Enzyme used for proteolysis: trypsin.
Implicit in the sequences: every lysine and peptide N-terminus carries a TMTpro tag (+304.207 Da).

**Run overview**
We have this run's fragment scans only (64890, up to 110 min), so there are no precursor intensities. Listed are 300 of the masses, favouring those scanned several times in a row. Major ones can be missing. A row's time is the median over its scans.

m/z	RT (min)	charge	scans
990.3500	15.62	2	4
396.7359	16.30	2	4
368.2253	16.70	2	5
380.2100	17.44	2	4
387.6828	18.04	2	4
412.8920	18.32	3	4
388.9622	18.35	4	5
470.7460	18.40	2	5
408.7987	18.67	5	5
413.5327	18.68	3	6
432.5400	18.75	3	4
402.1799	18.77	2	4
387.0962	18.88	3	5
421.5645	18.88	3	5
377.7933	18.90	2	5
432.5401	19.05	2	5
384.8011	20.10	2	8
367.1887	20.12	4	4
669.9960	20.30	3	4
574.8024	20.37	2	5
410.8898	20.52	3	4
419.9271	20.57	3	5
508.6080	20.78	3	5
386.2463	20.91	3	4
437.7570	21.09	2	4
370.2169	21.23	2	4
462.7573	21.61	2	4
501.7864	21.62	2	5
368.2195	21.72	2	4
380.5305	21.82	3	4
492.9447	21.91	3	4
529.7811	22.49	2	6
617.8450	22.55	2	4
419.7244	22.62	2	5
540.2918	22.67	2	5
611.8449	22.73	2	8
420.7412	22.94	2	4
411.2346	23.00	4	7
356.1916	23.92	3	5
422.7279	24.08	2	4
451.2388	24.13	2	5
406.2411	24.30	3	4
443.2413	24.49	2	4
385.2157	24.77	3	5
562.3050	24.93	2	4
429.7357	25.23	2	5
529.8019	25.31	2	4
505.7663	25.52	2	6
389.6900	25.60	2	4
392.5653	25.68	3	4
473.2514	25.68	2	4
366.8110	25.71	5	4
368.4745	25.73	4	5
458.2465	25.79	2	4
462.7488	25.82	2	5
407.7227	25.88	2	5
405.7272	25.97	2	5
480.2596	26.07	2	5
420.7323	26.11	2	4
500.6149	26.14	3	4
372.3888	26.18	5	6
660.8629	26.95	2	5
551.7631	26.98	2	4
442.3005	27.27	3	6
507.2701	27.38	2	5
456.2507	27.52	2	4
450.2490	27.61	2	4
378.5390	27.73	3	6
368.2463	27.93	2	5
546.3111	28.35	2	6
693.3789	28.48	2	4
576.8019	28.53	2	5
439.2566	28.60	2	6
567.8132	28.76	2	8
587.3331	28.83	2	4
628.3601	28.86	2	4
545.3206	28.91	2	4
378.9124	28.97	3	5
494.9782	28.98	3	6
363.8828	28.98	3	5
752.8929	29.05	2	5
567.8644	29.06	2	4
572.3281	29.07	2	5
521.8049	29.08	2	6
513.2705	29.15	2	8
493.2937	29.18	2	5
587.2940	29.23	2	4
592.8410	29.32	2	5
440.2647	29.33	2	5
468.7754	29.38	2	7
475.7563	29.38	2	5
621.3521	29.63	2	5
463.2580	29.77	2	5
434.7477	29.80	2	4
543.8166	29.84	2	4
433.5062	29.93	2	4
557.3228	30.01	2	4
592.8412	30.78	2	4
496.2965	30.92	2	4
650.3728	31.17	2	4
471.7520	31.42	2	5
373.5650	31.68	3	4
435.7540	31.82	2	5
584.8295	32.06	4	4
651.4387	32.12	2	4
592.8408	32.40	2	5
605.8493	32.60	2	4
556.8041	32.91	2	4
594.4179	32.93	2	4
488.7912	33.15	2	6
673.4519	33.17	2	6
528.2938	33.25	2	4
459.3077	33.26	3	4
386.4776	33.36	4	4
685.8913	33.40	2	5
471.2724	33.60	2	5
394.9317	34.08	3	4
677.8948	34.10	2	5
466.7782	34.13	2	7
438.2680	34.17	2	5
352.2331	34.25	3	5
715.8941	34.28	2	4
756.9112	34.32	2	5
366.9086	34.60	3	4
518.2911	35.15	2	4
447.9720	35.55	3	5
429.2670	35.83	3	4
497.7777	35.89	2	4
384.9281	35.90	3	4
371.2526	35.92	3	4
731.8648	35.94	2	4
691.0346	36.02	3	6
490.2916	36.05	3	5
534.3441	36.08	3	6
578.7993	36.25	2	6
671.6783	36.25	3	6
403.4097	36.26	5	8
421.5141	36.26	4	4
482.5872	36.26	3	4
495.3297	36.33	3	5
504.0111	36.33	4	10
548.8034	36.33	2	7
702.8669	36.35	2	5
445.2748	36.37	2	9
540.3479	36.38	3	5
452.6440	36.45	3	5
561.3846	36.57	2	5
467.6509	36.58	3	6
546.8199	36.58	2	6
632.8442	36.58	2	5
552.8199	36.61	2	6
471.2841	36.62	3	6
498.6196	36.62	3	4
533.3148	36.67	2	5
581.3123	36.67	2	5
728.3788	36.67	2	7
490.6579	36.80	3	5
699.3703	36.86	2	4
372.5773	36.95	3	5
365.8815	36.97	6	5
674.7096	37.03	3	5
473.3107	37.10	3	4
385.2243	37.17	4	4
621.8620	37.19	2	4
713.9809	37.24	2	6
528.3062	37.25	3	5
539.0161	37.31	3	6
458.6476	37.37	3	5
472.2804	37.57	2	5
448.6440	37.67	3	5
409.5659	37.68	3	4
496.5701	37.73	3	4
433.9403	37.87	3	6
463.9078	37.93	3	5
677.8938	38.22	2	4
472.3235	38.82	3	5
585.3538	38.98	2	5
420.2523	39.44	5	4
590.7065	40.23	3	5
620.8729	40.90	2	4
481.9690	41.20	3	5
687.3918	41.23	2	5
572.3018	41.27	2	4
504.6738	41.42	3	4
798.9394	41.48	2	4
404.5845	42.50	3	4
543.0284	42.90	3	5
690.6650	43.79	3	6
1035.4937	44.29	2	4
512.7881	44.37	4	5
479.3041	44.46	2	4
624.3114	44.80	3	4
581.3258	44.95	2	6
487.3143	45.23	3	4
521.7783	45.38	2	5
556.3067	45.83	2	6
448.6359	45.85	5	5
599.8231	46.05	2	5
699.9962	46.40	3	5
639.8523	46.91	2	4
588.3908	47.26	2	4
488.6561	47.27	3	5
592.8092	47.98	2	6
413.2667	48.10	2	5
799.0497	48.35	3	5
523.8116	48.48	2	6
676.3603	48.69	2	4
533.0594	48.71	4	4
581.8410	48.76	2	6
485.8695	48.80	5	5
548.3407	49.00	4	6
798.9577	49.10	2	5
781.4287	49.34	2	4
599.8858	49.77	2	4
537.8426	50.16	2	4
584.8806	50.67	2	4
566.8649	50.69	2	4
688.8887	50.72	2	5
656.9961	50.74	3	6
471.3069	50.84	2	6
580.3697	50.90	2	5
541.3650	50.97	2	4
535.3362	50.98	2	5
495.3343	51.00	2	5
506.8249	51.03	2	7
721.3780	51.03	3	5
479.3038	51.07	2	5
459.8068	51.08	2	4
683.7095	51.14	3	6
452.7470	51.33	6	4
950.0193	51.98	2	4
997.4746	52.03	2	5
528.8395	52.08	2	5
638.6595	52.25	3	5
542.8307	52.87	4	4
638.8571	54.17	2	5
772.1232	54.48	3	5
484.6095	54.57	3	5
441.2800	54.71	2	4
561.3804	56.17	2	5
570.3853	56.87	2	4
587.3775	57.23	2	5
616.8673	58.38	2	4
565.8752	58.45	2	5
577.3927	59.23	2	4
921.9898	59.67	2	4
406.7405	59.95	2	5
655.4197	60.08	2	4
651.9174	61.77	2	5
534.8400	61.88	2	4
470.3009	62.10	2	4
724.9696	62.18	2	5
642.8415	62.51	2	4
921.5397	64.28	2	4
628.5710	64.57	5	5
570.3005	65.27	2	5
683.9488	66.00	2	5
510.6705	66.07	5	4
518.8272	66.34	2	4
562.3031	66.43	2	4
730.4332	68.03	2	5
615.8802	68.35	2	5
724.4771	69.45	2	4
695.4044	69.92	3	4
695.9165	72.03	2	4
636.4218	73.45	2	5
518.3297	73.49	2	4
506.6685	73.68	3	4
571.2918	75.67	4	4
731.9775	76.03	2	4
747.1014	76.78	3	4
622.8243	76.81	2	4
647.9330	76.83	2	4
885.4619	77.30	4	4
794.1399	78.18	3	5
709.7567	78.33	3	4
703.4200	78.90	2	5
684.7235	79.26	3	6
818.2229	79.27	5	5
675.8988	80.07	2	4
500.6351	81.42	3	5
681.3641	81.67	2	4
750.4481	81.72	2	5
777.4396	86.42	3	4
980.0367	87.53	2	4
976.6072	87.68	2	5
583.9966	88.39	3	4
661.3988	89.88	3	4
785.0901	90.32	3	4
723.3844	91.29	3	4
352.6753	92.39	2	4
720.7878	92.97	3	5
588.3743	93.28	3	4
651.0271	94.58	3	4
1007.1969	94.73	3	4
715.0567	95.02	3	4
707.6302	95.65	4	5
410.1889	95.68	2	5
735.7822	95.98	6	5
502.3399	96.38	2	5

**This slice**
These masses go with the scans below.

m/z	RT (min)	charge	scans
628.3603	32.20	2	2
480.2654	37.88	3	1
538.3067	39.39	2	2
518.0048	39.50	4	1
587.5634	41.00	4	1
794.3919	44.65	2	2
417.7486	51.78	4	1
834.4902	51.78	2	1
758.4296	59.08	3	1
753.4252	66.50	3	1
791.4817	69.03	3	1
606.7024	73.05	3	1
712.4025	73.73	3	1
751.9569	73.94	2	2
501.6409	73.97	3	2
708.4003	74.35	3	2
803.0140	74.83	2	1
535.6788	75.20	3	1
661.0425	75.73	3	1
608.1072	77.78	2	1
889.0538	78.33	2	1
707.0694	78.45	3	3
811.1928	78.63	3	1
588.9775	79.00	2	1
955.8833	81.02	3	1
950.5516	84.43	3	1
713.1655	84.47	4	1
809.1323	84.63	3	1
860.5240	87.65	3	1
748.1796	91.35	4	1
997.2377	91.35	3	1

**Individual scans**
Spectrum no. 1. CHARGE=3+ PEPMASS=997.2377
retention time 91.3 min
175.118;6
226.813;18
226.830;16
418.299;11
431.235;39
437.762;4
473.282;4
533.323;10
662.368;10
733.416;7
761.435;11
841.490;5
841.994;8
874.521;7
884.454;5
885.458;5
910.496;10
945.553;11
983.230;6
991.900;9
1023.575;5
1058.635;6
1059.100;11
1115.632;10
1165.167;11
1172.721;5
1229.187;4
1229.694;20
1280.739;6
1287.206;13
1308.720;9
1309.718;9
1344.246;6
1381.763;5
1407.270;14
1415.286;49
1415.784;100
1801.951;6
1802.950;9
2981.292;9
Best match: LDEVIALLPGAERPTILPLAGDQQR (99%)
Annotated peaks: y1 = 175.118 | y3 = 431.235 | y8 = 884.454 | y12 = 1308.720 | y23 2+ = 1229.187 | b1 = 418.299 | b2 = 533.323 | b3 = 662.368 | b4 = 761.435 | b5 = 874.521 | b6 = 945.553 | b7 = 1058.635 | b13 2+ = 841.490 | y17-NH3 = 1801.951 | b13 2+ 13C = 841.994 | y8 13C = 885.458 | y12 13C = 1309.718 | y17-NH3 13C = 1802.950

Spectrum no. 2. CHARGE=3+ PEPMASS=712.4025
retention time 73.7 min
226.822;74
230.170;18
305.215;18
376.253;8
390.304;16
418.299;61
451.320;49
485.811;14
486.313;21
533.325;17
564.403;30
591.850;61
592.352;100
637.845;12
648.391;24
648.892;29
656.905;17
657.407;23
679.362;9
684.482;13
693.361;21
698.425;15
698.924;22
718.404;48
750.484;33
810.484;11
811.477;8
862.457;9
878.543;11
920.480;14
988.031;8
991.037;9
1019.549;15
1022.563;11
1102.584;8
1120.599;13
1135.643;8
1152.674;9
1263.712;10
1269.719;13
Best match: IDGQW[+15.9949]VTHQWLK (90%)
Annotated peaks: y1 = 451.320 | y2 = 564.403 | y3 = 750.484 | y4 = 878.543 | b1 = 418.299 | b2 = 533.325 | b4 = 718.404 | b5 = 920.480 | b6 = 1019.549 | b7 = 1120.599 | b9 2+ = 693.361 | b7-H2O = 1102.584 | a1 = 390.304 | tag ion = 305.215

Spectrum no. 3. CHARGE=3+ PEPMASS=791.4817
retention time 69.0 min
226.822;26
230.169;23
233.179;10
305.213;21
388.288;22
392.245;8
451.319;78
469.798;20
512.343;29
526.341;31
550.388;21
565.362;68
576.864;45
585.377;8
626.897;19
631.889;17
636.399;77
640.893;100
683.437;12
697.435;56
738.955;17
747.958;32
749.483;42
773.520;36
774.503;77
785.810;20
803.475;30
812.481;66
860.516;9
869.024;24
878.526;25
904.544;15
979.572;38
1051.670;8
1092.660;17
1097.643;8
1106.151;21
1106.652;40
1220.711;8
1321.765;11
Best match: SKNITQLTELANK (99%)
Annotated peaks: y1 = 451.319 | y2 = 565.362 | y3 = 636.399 | y4 = 749.483 | y5 = 878.526 | y6 = 979.572 | y7 = 1092.660 | y8 = 1220.711 | y9 = 1321.765 | b1 = 392.245 | b3 2+ = 469.798 | b4 = 1051.670 | b4 2+ = 526.341 | b5 2+ = 576.864 | b6 2+ = 640.893 | b7 2+ = 697.435 | b8 2+ = 747.958 | b9 2+ = 812.481 | b10 2+ = 869.024 | b11 2+ = 904.544 | y5-H2O = 860.516 | b6-H2O 2+ = 631.889 | b8-H2O 2+ = 738.955 | b9-H2O 2+ = 803.475 | p-NH3 3+ = 785.810 | tag ion = 305.213

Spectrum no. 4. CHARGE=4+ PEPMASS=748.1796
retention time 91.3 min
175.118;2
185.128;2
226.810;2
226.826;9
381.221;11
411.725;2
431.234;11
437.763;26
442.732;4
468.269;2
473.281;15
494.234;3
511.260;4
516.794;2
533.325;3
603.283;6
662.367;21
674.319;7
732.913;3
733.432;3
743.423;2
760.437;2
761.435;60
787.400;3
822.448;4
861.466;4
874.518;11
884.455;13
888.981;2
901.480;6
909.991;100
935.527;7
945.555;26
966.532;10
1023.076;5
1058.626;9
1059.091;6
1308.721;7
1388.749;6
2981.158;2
The same neutral mass as scan 1, in a different charge state and at about the same time. Recurring here: scan 1's b3, b4, b5, b6, y1, y3, y8 and y12.
Best match: LDEVIALLPGAERPTILPLAGDQQR (99%)
Annotated peaks: y1 = 175.118 | y3 = 431.234 | y5 = 603.283 | y6 = 674.319 | y7 = 787.400 | y8 = 884.455 | y8 2+ = 442.732 | y12 = 1308.721 | y13 2+ = 732.913 | y16 2+ = 861.466 | y17 2+ = 909.991 | y18 2+ = 966.532 | y19 2+ = 1023.076 | b2 = 533.325 | b3 = 662.367 | b4 = 761.435 | b5 = 874.518 | b6 = 945.555 | y17-NH3 2+ = 901.480 | b4-H2O = 743.423 | int IA = 185.128 | int PGAER = 511.260

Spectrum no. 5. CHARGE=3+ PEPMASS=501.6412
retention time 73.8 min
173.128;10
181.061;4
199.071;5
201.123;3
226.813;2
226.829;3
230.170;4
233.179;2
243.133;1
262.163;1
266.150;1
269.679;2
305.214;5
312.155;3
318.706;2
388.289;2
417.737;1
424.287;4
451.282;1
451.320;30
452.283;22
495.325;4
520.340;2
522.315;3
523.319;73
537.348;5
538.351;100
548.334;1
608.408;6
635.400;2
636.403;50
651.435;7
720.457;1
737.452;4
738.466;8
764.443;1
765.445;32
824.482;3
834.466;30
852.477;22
Best match: FALESISK (99%)
Annotated peaks: y1 = 451.320 | y2 = 538.351 | y2 2+ = 269.679 | y3 = 651.435 | y4 = 738.466 | b1 = 452.283 | b2 = 523.319 | b3 = 636.403 | b4 = 765.445 | b5 = 852.477 | y2-H2O = 520.340 | y4-H2O = 720.457 | b5-H2O = 834.466 | a1 = 424.287 | a2 = 495.325 | a3 = 608.408 | a4 = 737.452 | a5 = 824.482 | int SI-CO = 173.128 | int SI = 201.123 | int LE = 243.133 | tag ion = 305.214

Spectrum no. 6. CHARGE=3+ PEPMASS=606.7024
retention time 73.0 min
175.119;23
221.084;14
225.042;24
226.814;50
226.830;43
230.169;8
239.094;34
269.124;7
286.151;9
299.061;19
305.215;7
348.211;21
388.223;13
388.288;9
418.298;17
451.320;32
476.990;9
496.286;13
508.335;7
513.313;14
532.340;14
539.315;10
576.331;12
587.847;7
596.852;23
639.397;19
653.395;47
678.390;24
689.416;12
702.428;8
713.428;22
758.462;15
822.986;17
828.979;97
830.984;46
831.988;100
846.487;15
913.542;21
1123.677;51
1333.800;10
Best match: YARPLSLSLPLQR (99%)
Annotated peaks: y1 = 175.119 | y4 = 513.313 | y6 = 713.428 | y8 = 913.542 | y10 = 1123.677 | b2 = 539.315 | b3 2+ = 348.211 | b8 2+ = 596.852 | b9 2+ = 653.395 | b11 2+ = 758.462 | y2-NH3 = 286.151 | y4-NH3 = 496.286 | y12-NH3 = 1333.800 | b3-NH3 = 678.390 | b4-NH3 2+ = 388.223 | b8-H2O 2+ = 587.847 | tag ion = 305.215

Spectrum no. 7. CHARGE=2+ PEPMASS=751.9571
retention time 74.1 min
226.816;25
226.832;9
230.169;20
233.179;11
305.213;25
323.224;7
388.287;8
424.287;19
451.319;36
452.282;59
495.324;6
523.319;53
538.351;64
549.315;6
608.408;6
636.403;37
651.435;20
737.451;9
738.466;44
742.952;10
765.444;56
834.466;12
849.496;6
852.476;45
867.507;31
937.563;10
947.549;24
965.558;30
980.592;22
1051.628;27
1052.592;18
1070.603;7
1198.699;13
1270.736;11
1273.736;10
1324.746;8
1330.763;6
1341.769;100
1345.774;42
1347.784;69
The same neutral mass as scan 5, at another charge and at about the same time. Shared peaks include scan 5's b2, b3, b4, b5, y1, y2, y3 and y4.
Best match: FALESISK (99%)
Annotated peaks: y1 = 451.319 | y2 = 538.351 | y3 = 651.435 | y4 = 738.466 | y5 = 867.507 | y6 = 980.592 | y7 = 1051.628 | b1 = 452.282 | b2 = 523.319 | b3 = 636.403 | b4 = 765.444 | b5 = 852.476 | b6 = 965.558 | b7 = 1052.592 | y5-H2O = 849.496 | b5-H2O = 834.466 | b6-H2O = 947.549 | a1 = 424.287 | a2 = 495.324 | a3 = 608.408 | a4 = 737.451 | a6 = 937.563 | p-H2O 2+ = 742.952 | tag ion = 305.213

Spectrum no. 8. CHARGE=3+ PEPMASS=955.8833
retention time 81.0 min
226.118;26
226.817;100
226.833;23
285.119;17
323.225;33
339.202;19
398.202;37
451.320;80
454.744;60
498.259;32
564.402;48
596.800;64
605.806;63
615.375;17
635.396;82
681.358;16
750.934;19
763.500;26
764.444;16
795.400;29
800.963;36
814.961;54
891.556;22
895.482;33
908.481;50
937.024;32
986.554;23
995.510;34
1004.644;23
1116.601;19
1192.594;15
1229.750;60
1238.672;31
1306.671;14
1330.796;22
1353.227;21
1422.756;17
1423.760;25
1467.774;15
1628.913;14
Best match: QTM[+15.9949]NLSQSLVITPQLQQAIK (99%)
Annotated peaks: y1 = 451.320 | y2 = 564.402 | y4 = 763.500 | y5 = 891.556 | y6 = 1004.644 | y8 = 1229.750 | y8 2+ = 615.375 | y9 = 1330.796 | b3 = 681.358 | b4 = 795.400 | b5 = 908.481 | b6 = 995.510 | b10 = 1422.756 | b8-H2O = 1192.594 | b9-NH3 = 1306.671 | int PQL = 339.202 | b10 13C = 1423.760

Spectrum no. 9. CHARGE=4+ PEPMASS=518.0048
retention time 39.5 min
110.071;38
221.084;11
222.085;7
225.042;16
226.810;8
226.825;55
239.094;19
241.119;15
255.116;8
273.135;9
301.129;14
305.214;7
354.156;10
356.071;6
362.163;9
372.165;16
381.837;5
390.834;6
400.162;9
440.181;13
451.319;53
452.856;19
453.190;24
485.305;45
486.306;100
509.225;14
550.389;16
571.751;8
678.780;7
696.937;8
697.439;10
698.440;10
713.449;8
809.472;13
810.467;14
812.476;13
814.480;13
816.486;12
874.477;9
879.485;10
Best match: unassigned

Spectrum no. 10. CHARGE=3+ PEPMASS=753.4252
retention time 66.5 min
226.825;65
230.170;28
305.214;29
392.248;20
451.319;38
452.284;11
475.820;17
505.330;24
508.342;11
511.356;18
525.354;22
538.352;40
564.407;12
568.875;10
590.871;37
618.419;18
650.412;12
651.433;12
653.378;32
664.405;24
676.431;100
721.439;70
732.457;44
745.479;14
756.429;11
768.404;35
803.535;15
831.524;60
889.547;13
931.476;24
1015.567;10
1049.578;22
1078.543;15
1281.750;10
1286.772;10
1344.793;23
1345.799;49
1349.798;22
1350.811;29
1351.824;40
Best match: KVGGVMFYN[+0.9840]DSK (99%)
Annotated peaks: y1 = 451.319 | y2 = 538.352 | y3 = 653.378 | y4 = 768.404 | y5 = 931.476 | y6 = 1078.543 | b4 2+ = 475.820 | b5 2+ = 525.354 | b6 2+ = 590.871 | b7 2+ = 664.405 | tag ion = 305.214

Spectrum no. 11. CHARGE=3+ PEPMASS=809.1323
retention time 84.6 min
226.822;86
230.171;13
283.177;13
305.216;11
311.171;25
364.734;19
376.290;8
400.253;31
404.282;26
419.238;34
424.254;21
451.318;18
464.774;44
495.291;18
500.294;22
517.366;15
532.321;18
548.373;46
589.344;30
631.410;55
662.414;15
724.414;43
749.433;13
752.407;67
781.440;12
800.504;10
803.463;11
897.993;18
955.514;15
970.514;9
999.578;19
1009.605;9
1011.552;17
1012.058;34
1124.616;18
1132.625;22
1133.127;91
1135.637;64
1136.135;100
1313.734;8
Best match: VINPAEAIVNLNLAEQTRR (90%)
Annotated peaks: y11 = 1313.734 | y13 2+ = 749.433 | y16 2+ = 897.993 | y18 2+ = 1011.552 | b1 = 404.282 | b2 = 517.366 | b3 = 631.410 | b7 = 999.578 | y8-NH3 = 970.514 | a1 = 376.290 | p-NH3 3+ = 803.463 | tag ion = 305.216 | y18 2+ 13C = 1012.058

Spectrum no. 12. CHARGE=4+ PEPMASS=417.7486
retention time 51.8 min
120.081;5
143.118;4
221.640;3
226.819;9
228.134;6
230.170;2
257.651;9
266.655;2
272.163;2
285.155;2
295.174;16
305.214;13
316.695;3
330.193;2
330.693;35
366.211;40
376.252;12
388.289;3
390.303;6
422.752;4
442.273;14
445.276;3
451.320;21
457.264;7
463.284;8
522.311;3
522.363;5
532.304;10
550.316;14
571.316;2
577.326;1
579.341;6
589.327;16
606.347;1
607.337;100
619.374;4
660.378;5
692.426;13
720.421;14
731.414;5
Best match: HFAALSTNAK (99%)
Annotated peaks: y1 = 451.320 | b1 = 442.273 | b1 2+ = 221.640 | b2 2+ = 295.174 | b3 = 660.378 | b3 2+ = 330.693 | b4 = 731.414 | b4 2+ = 366.211 | b5 2+ = 422.752 | y3-NH3 = 619.374 | y4-NH3 = 720.421 | b6-H2O 2+ = 457.264 | immonium F = 120.081 | tag ion = 305.214

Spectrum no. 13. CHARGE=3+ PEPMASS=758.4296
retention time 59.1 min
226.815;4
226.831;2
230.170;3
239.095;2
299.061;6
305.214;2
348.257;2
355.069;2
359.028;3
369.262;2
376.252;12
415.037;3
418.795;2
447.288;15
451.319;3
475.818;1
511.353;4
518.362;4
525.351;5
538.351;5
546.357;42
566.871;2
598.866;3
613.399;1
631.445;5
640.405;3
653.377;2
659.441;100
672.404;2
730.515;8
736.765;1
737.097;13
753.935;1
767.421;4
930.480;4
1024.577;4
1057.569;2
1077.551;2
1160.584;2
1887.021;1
Relative to scan 10, this peptide measures about 15.01 Da heavier. The peaks in common include that scan's b4 2+, b5 2+, y1, y2 and y3.
Best match: KVGGVM[+15.9949]FYNDSK (90%)
Annotated peaks: y1 = 451.319 | y2 = 538.351 | y3 = 653.377 | y4 = 767.421 | y5 = 930.480 | y6 = 1077.551 | b1 2+ = 369.262 | b2 2+ = 418.795 | b4 2+ = 475.818 | b5 2+ = 525.351 | b6 2+ = 598.866 | b7 2+ = 672.404 | b8 2+ = 753.935 | y7-CH4SO = 1160.584 | p-CH4SO 3+ = 737.097 | tag ion = 305.214

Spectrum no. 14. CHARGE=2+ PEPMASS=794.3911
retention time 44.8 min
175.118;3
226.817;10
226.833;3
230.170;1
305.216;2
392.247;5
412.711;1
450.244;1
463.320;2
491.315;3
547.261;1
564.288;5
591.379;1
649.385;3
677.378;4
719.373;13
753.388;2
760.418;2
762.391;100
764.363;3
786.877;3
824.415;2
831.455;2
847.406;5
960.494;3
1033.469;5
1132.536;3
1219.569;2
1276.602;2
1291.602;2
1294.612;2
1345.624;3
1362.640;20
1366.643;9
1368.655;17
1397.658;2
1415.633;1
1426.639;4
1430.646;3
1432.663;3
Best match: SVGEM[+15.9949]AENQFR (90%)
Annotated peaks: y1 = 175.118 | y3 = 450.244 | y4 = 564.288 | y6 = 764.363 | b1 = 392.247 | b2 = 491.315 | b4 = 677.378 | b5 = 824.415 | y4-NH3 = 547.261 | y7-CH4SO = 847.406 | y9-CH4SO = 1033.469 | y10-CH4SO = 1132.536 | b5-CH4SO = 760.418 | b6-CH4SO = 831.455 | b7-CH4SO = 960.494 | a2 = 463.320 | a4 = 649.385 | p-CH4SO 2+ = 762.391 | tag ion = 305.216

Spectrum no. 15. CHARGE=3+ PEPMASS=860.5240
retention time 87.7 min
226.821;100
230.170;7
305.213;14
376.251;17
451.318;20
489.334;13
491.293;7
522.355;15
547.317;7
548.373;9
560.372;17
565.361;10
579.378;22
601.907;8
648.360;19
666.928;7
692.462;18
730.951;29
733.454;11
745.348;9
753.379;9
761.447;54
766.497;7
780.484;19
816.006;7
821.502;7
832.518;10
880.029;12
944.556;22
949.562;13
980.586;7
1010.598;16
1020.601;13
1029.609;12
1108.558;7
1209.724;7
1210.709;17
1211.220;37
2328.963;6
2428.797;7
Best match: ALAPKLEEVAQELGAK (99%)
Annotated peaks: y1 = 451.318 | y2 = 522.355 | y3 = 579.378 | y4 = 692.462 | y5 = 821.502 | y6 = 949.562 | y7 = 1020.601 | y13 2+ = 1010.598 | b1 = 376.251 | b2 = 489.334 | b3 = 560.372 | b6 2+ = 601.907 | b8 2+ = 730.951 | b9 2+ = 780.484 | b10 2+ = 816.006 | b11 2+ = 880.029 | b12 2+ = 944.556 | b14 2+ = 1029.609 | tag ion = 305.213

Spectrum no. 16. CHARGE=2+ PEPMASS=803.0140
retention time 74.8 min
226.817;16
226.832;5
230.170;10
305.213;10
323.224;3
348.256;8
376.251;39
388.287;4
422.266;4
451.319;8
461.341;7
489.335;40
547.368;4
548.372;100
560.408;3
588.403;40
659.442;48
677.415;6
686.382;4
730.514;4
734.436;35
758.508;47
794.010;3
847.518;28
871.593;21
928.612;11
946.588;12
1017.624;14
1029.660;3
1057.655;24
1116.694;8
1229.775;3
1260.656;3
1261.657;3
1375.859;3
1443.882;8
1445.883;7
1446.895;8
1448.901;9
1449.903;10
Best match: AIVAVIGEPK (99%)
Annotated peaks: y1 = 451.319 | y2 = 548.372 | y3 = 677.415 | y4 = 734.436 | y5 = 847.518 | y6 = 946.588 | y7 = 1017.624 | y8 = 1116.694 | y9 = 1229.775 | b1 = 376.251 | b2 = 489.335 | b3 = 588.403 | b4 = 659.442 | b5 = 758.508 | b6 = 871.593 | b7 = 928.612 | b8 = 1057.655 | a1 = 348.256 | a2 = 461.341 | a3 = 560.408 | a5 = 730.514 | a8 = 1029.660 | p-H2O 2+ = 794.010 | tag ion = 305.213

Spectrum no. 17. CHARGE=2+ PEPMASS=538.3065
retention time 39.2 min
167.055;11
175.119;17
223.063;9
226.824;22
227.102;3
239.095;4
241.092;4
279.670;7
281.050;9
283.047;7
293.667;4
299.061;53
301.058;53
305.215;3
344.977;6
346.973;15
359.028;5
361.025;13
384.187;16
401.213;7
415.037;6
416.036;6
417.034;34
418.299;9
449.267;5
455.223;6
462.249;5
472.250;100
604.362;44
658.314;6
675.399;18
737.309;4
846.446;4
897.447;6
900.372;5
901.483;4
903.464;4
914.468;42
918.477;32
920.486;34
Best match: LADAPER (35%); none of these (65%)
Annotated peaks: y1 = 175.119 | y3 = 401.213 | y4 = 472.250 | y6 = 658.314 | b1 = 418.299 | b3 = 604.362 | b4 = 675.399 | y3-NH3 = 384.187 | y4-NH3 = 455.223 | tag ion = 305.215

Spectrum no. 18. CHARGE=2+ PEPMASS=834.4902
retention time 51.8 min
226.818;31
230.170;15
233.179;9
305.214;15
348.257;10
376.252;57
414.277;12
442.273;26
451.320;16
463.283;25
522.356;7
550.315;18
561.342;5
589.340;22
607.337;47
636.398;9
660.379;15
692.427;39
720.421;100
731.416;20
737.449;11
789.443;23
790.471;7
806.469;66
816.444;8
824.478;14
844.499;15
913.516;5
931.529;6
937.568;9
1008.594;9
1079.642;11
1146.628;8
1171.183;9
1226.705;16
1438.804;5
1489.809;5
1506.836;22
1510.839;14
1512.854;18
Same neutral mass as scan 12, in a different charge state and at about the same time. The peaks in common include scan 12's b1, b3, b4 and y1.
Best match: HFAALSTNAK (99%)
Annotated peaks: y1 = 451.320 | y2 = 522.356 | y3 = 636.398 | y4 = 737.449 | y5 = 824.478 | y6 = 937.568 | y7 = 1008.594 | y8 = 1079.642 | y9 = 1226.705 | b1 = 442.273 | b2 = 589.340 | b3 = 660.379 | b4 = 731.416 | b5 = 844.499 | b6 = 931.529 | b8 = 1146.628 | y4-NH3 = 720.421 | y5-H2O = 806.469 | b6-H2O = 913.516 | a1 = 414.277 | a2 = 561.342 | tag ion = 305.214

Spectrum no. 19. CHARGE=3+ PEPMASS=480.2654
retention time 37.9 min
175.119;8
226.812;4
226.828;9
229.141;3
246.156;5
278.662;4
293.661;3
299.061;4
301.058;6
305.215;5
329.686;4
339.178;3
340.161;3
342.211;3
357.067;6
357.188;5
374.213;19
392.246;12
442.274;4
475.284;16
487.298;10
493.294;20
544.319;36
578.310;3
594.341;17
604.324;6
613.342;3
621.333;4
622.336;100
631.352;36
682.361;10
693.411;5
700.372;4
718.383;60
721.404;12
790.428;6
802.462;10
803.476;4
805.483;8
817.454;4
Best match: STEVSSGIQAR (99%)
Annotated peaks: y1 = 175.119 | y2 = 246.156 | y3 = 374.213 | y4 = 487.298 | y5 = 544.319 | y6 = 631.352 | y7 = 718.383 | y8 = 817.454 | b1 = 392.246 | b2 = 493.294 | b3 = 622.336 | b4 = 721.404 | y3-NH3 = 357.188 | y6-H2O = 613.342 | y7-H2O = 700.372 | b2-H2O = 475.284 | b3-H2O = 604.324 | b5-H2O = 790.428 | a3 = 594.341 | a4 = 693.411 | tag ion = 305.215

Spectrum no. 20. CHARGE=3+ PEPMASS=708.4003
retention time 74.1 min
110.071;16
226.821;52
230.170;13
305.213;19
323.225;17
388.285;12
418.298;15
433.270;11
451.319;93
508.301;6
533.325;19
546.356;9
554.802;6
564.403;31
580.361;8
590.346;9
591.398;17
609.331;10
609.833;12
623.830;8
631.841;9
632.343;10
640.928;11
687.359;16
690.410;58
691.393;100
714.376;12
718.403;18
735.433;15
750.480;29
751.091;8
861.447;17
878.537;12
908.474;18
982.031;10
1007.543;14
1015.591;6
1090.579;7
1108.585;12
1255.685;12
Compared with scan 2, this peptide measures about 12.01 Da lighter. Recurring here: scan 2's b1, b2, b4, y1, y2, y3 and y4. Shifted by that mass, divided by the ion's charge: scan 2's b5 to 908.474, b6 to 1007.543, b7 to 1108.585, b9 2+ to 687.359.
Best match: IDGQW[+3.9949]VTHQWLK (90%)
Annotated peaks: y1 = 451.319 | y2 = 564.403 | y3 = 750.480 | y4 = 878.537 | y5 = 1015.591 | y5 2+ = 508.301 | b1 = 418.298 | b2 = 533.325 | b3 = 590.346 | b4 = 718.403 | b5 = 908.474 | b6 = 1007.543 | b7 = 1108.585 | b9 2+ = 687.359 | b7-H2O = 1090.579 | a4 = 690.410 | immonium H = 110.071 | tag ion = 305.213

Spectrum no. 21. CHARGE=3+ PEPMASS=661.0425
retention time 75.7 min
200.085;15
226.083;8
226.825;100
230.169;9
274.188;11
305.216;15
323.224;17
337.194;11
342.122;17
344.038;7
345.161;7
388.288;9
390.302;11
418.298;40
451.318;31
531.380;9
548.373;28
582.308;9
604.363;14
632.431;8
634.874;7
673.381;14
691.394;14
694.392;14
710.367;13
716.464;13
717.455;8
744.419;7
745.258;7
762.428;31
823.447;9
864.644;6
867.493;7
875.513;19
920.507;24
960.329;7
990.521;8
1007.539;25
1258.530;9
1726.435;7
Best match: DALSALVSPLQAHAQR (99%)
Annotated peaks: y5 = 582.308 | y6 = 710.367 | y7 = 823.447 | y8 = 920.507 | y9 = 1007.539 | b3 = 604.363 | b4 = 691.394 | b5 = 762.428 | b6 = 875.513 | y9-NH3 = 990.521 | b4-H2O = 673.381 | b5-H2O = 744.419 | tag ion = 305.216

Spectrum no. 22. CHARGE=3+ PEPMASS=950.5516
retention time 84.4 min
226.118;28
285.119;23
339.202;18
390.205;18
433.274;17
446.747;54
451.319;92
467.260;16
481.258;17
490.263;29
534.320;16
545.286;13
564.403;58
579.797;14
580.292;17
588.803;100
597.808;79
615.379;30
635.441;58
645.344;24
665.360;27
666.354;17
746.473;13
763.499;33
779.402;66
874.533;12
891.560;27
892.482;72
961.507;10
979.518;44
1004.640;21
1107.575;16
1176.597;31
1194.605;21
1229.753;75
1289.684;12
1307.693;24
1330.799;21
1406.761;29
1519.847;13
Compared with scan 8, the neutral mass is about 16.00 Da lighter. Shared peaks include that scan's y1, y2, y4, y5, y6, y8, y8 2+ and y9. Moved by the same mass: that scan's b3 to 665.360, b4 to 779.402, b5 to 892.482, b6 to 979.518, b10 to 1406.761.
Best match: QTMNLSQSLVITPQLQQAIK (99%)
Annotated peaks: y1 = 451.319 | y2 = 564.403 | y3 = 635.441 | y4 = 763.499 | y5 = 891.560 | y6 = 1004.640 | y8 = 1229.753 | y8 2+ = 615.379 | y9 = 1330.799 | b1 = 433.274 | b2 = 534.320 | b3 = 665.360 | b4 = 779.402 | b5 = 892.482 | b6 = 979.518 | b7 = 1107.575 | b8 = 1194.605 | b9 = 1307.693 | b10 = 1406.761 | b11 = 1519.847 | y4-NH3 = 746.473 | y5-NH3 = 874.533 | b6-H2O = 961.507 | b8-H2O = 1176.597 | b9-H2O = 1289.684 | int PQ = 226.118 | int PQL = 339.202 | int PQLQ = 467.260 | int PQLQQA = 666.354

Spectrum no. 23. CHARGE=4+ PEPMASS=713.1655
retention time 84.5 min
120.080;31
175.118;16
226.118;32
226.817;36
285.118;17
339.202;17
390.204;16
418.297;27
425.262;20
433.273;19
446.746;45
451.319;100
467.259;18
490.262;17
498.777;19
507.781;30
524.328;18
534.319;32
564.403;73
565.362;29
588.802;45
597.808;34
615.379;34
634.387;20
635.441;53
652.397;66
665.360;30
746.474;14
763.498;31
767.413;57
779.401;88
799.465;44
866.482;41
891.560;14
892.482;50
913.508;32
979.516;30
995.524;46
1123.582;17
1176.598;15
Same neutral mass as scan 22, at another charge and at about the same time. Recurring here: scan 22's b5, b6, y1, y2, y3, y4, y5 and y8 2+.
Best match: QTMNLSQSLVITPQLQQAIK (99%)
Annotated peaks: y1 = 451.319 | y2 = 564.403 | y3 = 635.441 | y4 = 763.498 | y5 = 891.560 | y8 2+ = 615.379 | b1 = 433.273 | b2 = 534.319 | b3 = 665.360 | b4 = 779.401 | b5 = 892.482 | b6 = 979.516 | y4-NH3 = 746.474 | b8-H2O = 1176.598 | int PQ = 226.118 | int PQL = 339.202 | int PQLQ = 467.259
Probable second peptide in the scan: LFSFNTQEVNEVLHR (3+), giving y1 = 175.118 | y3 = 425.262 | y4 = 524.328 | b2 = 565.362 | b3 = 652.397 | y6 = 767.413 | b4 = 799.465 | y7 = 866.482 | b5 = 913.508 | y8 = 995.524 | y9 = 1123.582

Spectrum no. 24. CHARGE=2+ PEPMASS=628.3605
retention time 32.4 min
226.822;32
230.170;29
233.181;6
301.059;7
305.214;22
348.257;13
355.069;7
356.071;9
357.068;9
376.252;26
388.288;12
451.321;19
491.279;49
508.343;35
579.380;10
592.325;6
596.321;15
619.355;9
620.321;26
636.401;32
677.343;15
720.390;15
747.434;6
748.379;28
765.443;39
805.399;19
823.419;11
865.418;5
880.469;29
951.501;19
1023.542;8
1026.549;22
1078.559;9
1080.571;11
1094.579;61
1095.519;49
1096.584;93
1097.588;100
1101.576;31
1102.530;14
Best match: ADEGAGK (99%)
Annotated peaks: y1 = 451.321 | y2 = 508.343 | y3 = 579.380 | y4 = 636.401 | y5 = 765.443 | y6 = 880.469 | b1 = 376.252 | b2 = 491.279 | b3 = 620.321 | b4 = 677.343 | b5 = 748.379 | b6 = 805.399 | y5-H2O = 747.434 | a1 = 348.257 | a3 = 592.325 | a5 = 720.390 | p-H2O 2+ = 619.355 | tag ion = 305.214

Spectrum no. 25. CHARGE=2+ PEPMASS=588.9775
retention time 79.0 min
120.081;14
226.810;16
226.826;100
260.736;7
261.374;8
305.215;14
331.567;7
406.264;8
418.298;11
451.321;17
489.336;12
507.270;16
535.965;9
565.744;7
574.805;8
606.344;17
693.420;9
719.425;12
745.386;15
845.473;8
Best match: no peptide assigned

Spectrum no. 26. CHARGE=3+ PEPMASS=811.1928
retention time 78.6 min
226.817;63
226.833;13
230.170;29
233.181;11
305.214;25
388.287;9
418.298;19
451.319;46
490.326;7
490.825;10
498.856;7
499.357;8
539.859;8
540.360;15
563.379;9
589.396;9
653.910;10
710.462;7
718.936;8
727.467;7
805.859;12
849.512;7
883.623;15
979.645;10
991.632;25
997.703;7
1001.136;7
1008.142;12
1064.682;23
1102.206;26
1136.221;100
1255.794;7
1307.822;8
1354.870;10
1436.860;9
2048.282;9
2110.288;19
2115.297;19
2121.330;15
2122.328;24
Best match: LKEVVEELKK (99%)
Annotated peaks: y1 = 451.319 | y2 = 883.623 | y3 2+ = 498.856 | y4 2+ = 563.379 | b1 = 418.298 | b3 = 979.645 | b3 2+ = 490.326 | b4 2+ = 539.859 | b5 2+ = 589.396 | b6 2+ = 653.910 | tag ion = 305.214 | y3 2+ 13C = 499.357

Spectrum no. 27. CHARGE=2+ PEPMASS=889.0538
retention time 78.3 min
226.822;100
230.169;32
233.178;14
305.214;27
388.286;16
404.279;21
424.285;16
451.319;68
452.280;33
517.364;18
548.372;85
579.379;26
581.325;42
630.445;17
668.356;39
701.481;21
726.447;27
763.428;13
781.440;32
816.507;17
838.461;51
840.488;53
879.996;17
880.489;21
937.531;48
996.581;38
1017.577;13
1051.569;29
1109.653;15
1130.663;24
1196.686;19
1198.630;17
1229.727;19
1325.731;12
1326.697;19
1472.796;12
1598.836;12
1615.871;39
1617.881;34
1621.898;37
Best match: VLLAN[+0.9840]SNLVPK (95%)
Annotated peaks: y1 = 451.319 | y2 = 548.372 | b1 = 404.279 | b2 = 517.364 | b3 = 630.445 | b4 = 701.481 | b5 = 816.507 | b7 = 1017.577 | b8 = 1130.663 | b9 = 1229.727 | tag ion = 305.214

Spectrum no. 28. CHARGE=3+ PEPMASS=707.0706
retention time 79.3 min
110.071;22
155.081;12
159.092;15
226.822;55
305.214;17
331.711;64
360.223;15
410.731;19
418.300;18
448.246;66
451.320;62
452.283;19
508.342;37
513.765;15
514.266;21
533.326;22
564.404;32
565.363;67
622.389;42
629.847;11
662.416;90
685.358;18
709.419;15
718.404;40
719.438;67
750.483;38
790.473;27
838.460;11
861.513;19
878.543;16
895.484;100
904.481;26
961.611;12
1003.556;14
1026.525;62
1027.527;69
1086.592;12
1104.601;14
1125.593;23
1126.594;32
Relative to scan 20, the neutral mass is about 3.99 Da lighter. The peaks in common include that scan's b1, b2, b4, y1, y2, y3 and y4. Shifted by that mass, divided by the ion's charge: scan 20's b5 to 904.481, b6 to 1003.556, b7 to 1104.601, b9 2+ to 685.358.
Best match: IDGQWVTHQWLK (99%)
Annotated peaks: y1 = 451.320 | y2 = 564.404 | y3 = 750.483 | y4 = 878.543 | b1 = 418.300 | b2 = 533.326 | b4 = 718.404 | b5 = 904.481 | b6 = 1003.556 | b7 = 1104.601 | b9 2+ = 685.358 | y4-NH3 = 861.513 | b7-H2O = 1086.592 | immonium H = 110.071 | immonium W = 159.092 | tag ion = 305.214
Probable second peptide in the scan: FGISEGMVMAAGPGGK (3+), giving y2 = 508.342 | y3 = 565.363 | b3 = 622.389 | y4 = 662.416 | b4 = 709.419 | y5 = 719.438 | y6 = 790.473 | b5 = 838.460 | b6 = 895.484 | b7 = 1026.525 | b8 = 1125.593

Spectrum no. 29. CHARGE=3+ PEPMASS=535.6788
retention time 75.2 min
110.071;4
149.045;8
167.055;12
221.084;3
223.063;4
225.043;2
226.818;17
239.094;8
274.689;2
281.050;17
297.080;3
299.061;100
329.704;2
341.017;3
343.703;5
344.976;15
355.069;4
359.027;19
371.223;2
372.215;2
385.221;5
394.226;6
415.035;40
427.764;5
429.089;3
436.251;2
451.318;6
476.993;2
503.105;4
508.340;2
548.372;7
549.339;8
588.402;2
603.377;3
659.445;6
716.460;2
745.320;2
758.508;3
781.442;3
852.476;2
The same neutral mass as scan 16, at another charge and at about the same time. Shared peaks include that scan's b3, b4, b5, y1 and y2.
Best match: AIVAVIGEPK (90%)
Annotated peaks: y1 = 451.318 | y2 = 548.372 | y2 2+ = 274.689 | b3 = 588.402 | b4 = 659.445 | b5 = 758.508

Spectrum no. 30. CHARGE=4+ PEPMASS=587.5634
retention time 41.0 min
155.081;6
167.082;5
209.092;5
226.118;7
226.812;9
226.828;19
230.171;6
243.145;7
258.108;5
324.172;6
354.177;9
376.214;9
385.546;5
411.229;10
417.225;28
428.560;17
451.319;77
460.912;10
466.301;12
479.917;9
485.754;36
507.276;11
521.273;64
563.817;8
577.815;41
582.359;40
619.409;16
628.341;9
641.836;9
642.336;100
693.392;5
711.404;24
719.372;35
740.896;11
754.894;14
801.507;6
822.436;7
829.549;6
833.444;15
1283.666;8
Best match: RQEDHAIEPGAQEMK (99%)
Annotated peaks: y1 = 451.319 | y2 = 582.359 | y3 = 711.404 | b4 = 833.444 | b4 2+ = 417.225 | b5 2+ = 485.754 | b5 3+ = 324.172 | b6 2+ = 521.273 | b7 2+ = 577.815 | b7 3+ = 385.546 | b8 = 1283.666 | b8 2+ = 642.336 | b8 3+ = 428.560 | b9 3+ = 460.912 | b10 2+ = 719.372 | b10 3+ = 479.917 | b11 2+ = 754.894 | y3-H2O = 693.392 | y4-NH3 = 822.436 | y4-H2O 2+ = 411.229 | int PG = 155.081 | int PGA = 226.118 | int QE = 258.108 | int PGAQ = 354.177

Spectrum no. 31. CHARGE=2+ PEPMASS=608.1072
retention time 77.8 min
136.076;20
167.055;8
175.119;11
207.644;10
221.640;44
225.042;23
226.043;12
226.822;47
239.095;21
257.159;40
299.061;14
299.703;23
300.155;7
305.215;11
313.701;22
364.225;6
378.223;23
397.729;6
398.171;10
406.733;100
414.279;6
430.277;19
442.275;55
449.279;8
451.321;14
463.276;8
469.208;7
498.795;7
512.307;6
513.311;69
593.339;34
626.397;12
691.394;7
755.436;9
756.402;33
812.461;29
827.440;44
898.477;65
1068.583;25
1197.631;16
Best match: no reliable match
Some peaks fit a peptide that may have been co-isolated: HALEGIAAYYAALR (3+), giving y1 = 175.119 | y4 = 430.277 | b2 = 513.311 | y5 = 593.339 | b3 = 626.397 | b4 = 755.436 | y6 = 756.402 | b5 = 812.461 | y7 = 827.440 | y8 = 898.477 | y10 = 1068.583 | y11 = 1197.631

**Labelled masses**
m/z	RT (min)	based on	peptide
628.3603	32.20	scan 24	ADEGAGK
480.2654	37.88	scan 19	STEVSSGIQAR
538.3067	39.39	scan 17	LADAPER (only a guess)
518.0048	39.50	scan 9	unlabelled
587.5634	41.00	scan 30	RQEDHAIEPGAQEMK
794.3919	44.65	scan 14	SVGEM[+15.9949]AENQFR
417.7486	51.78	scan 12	HFAALSTNAK
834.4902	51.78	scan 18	HFAALSTNAK
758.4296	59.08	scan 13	KVGGVM[+15.9949]FYNDSK
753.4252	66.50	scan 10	KVGGVMFYN[+0.9840]DSK
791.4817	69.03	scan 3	SKNITQLTELANK
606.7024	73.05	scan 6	YARPLSLSLPLQR
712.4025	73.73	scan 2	IDGQW[+15.9949]VTHQWLK
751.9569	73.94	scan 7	FALESISK
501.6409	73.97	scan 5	FALESISK
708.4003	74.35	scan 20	IDGQW[+3.9949]VTHQWLK
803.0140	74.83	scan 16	AIVAVIGEPK
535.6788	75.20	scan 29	AIVAVIGEPK
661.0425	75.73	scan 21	DALSALVSPLQAHAQR
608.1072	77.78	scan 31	unlabelled
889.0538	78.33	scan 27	VLLAN[+0.9840]SNLVPK
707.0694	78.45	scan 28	IDGQWVTHQWLK
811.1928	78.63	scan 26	LKEVVEELKK
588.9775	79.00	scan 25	unlabelled
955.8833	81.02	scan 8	QTM[+15.9949]NLSQSLVITPQLQQAIK
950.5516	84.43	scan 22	QTMNLSQSLVITPQLQQAIK
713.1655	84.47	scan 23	QTMNLSQSLVITPQLQQAIK
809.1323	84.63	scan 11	VINPAEAIVNLNLAEQTRR
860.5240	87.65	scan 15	ALAPKLEEVAQELGAK
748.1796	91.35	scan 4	LDEVIALLPGAERPTILPLAGDQQR
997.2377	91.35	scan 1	LDEVIALLPGAERPTILPLAGDQQR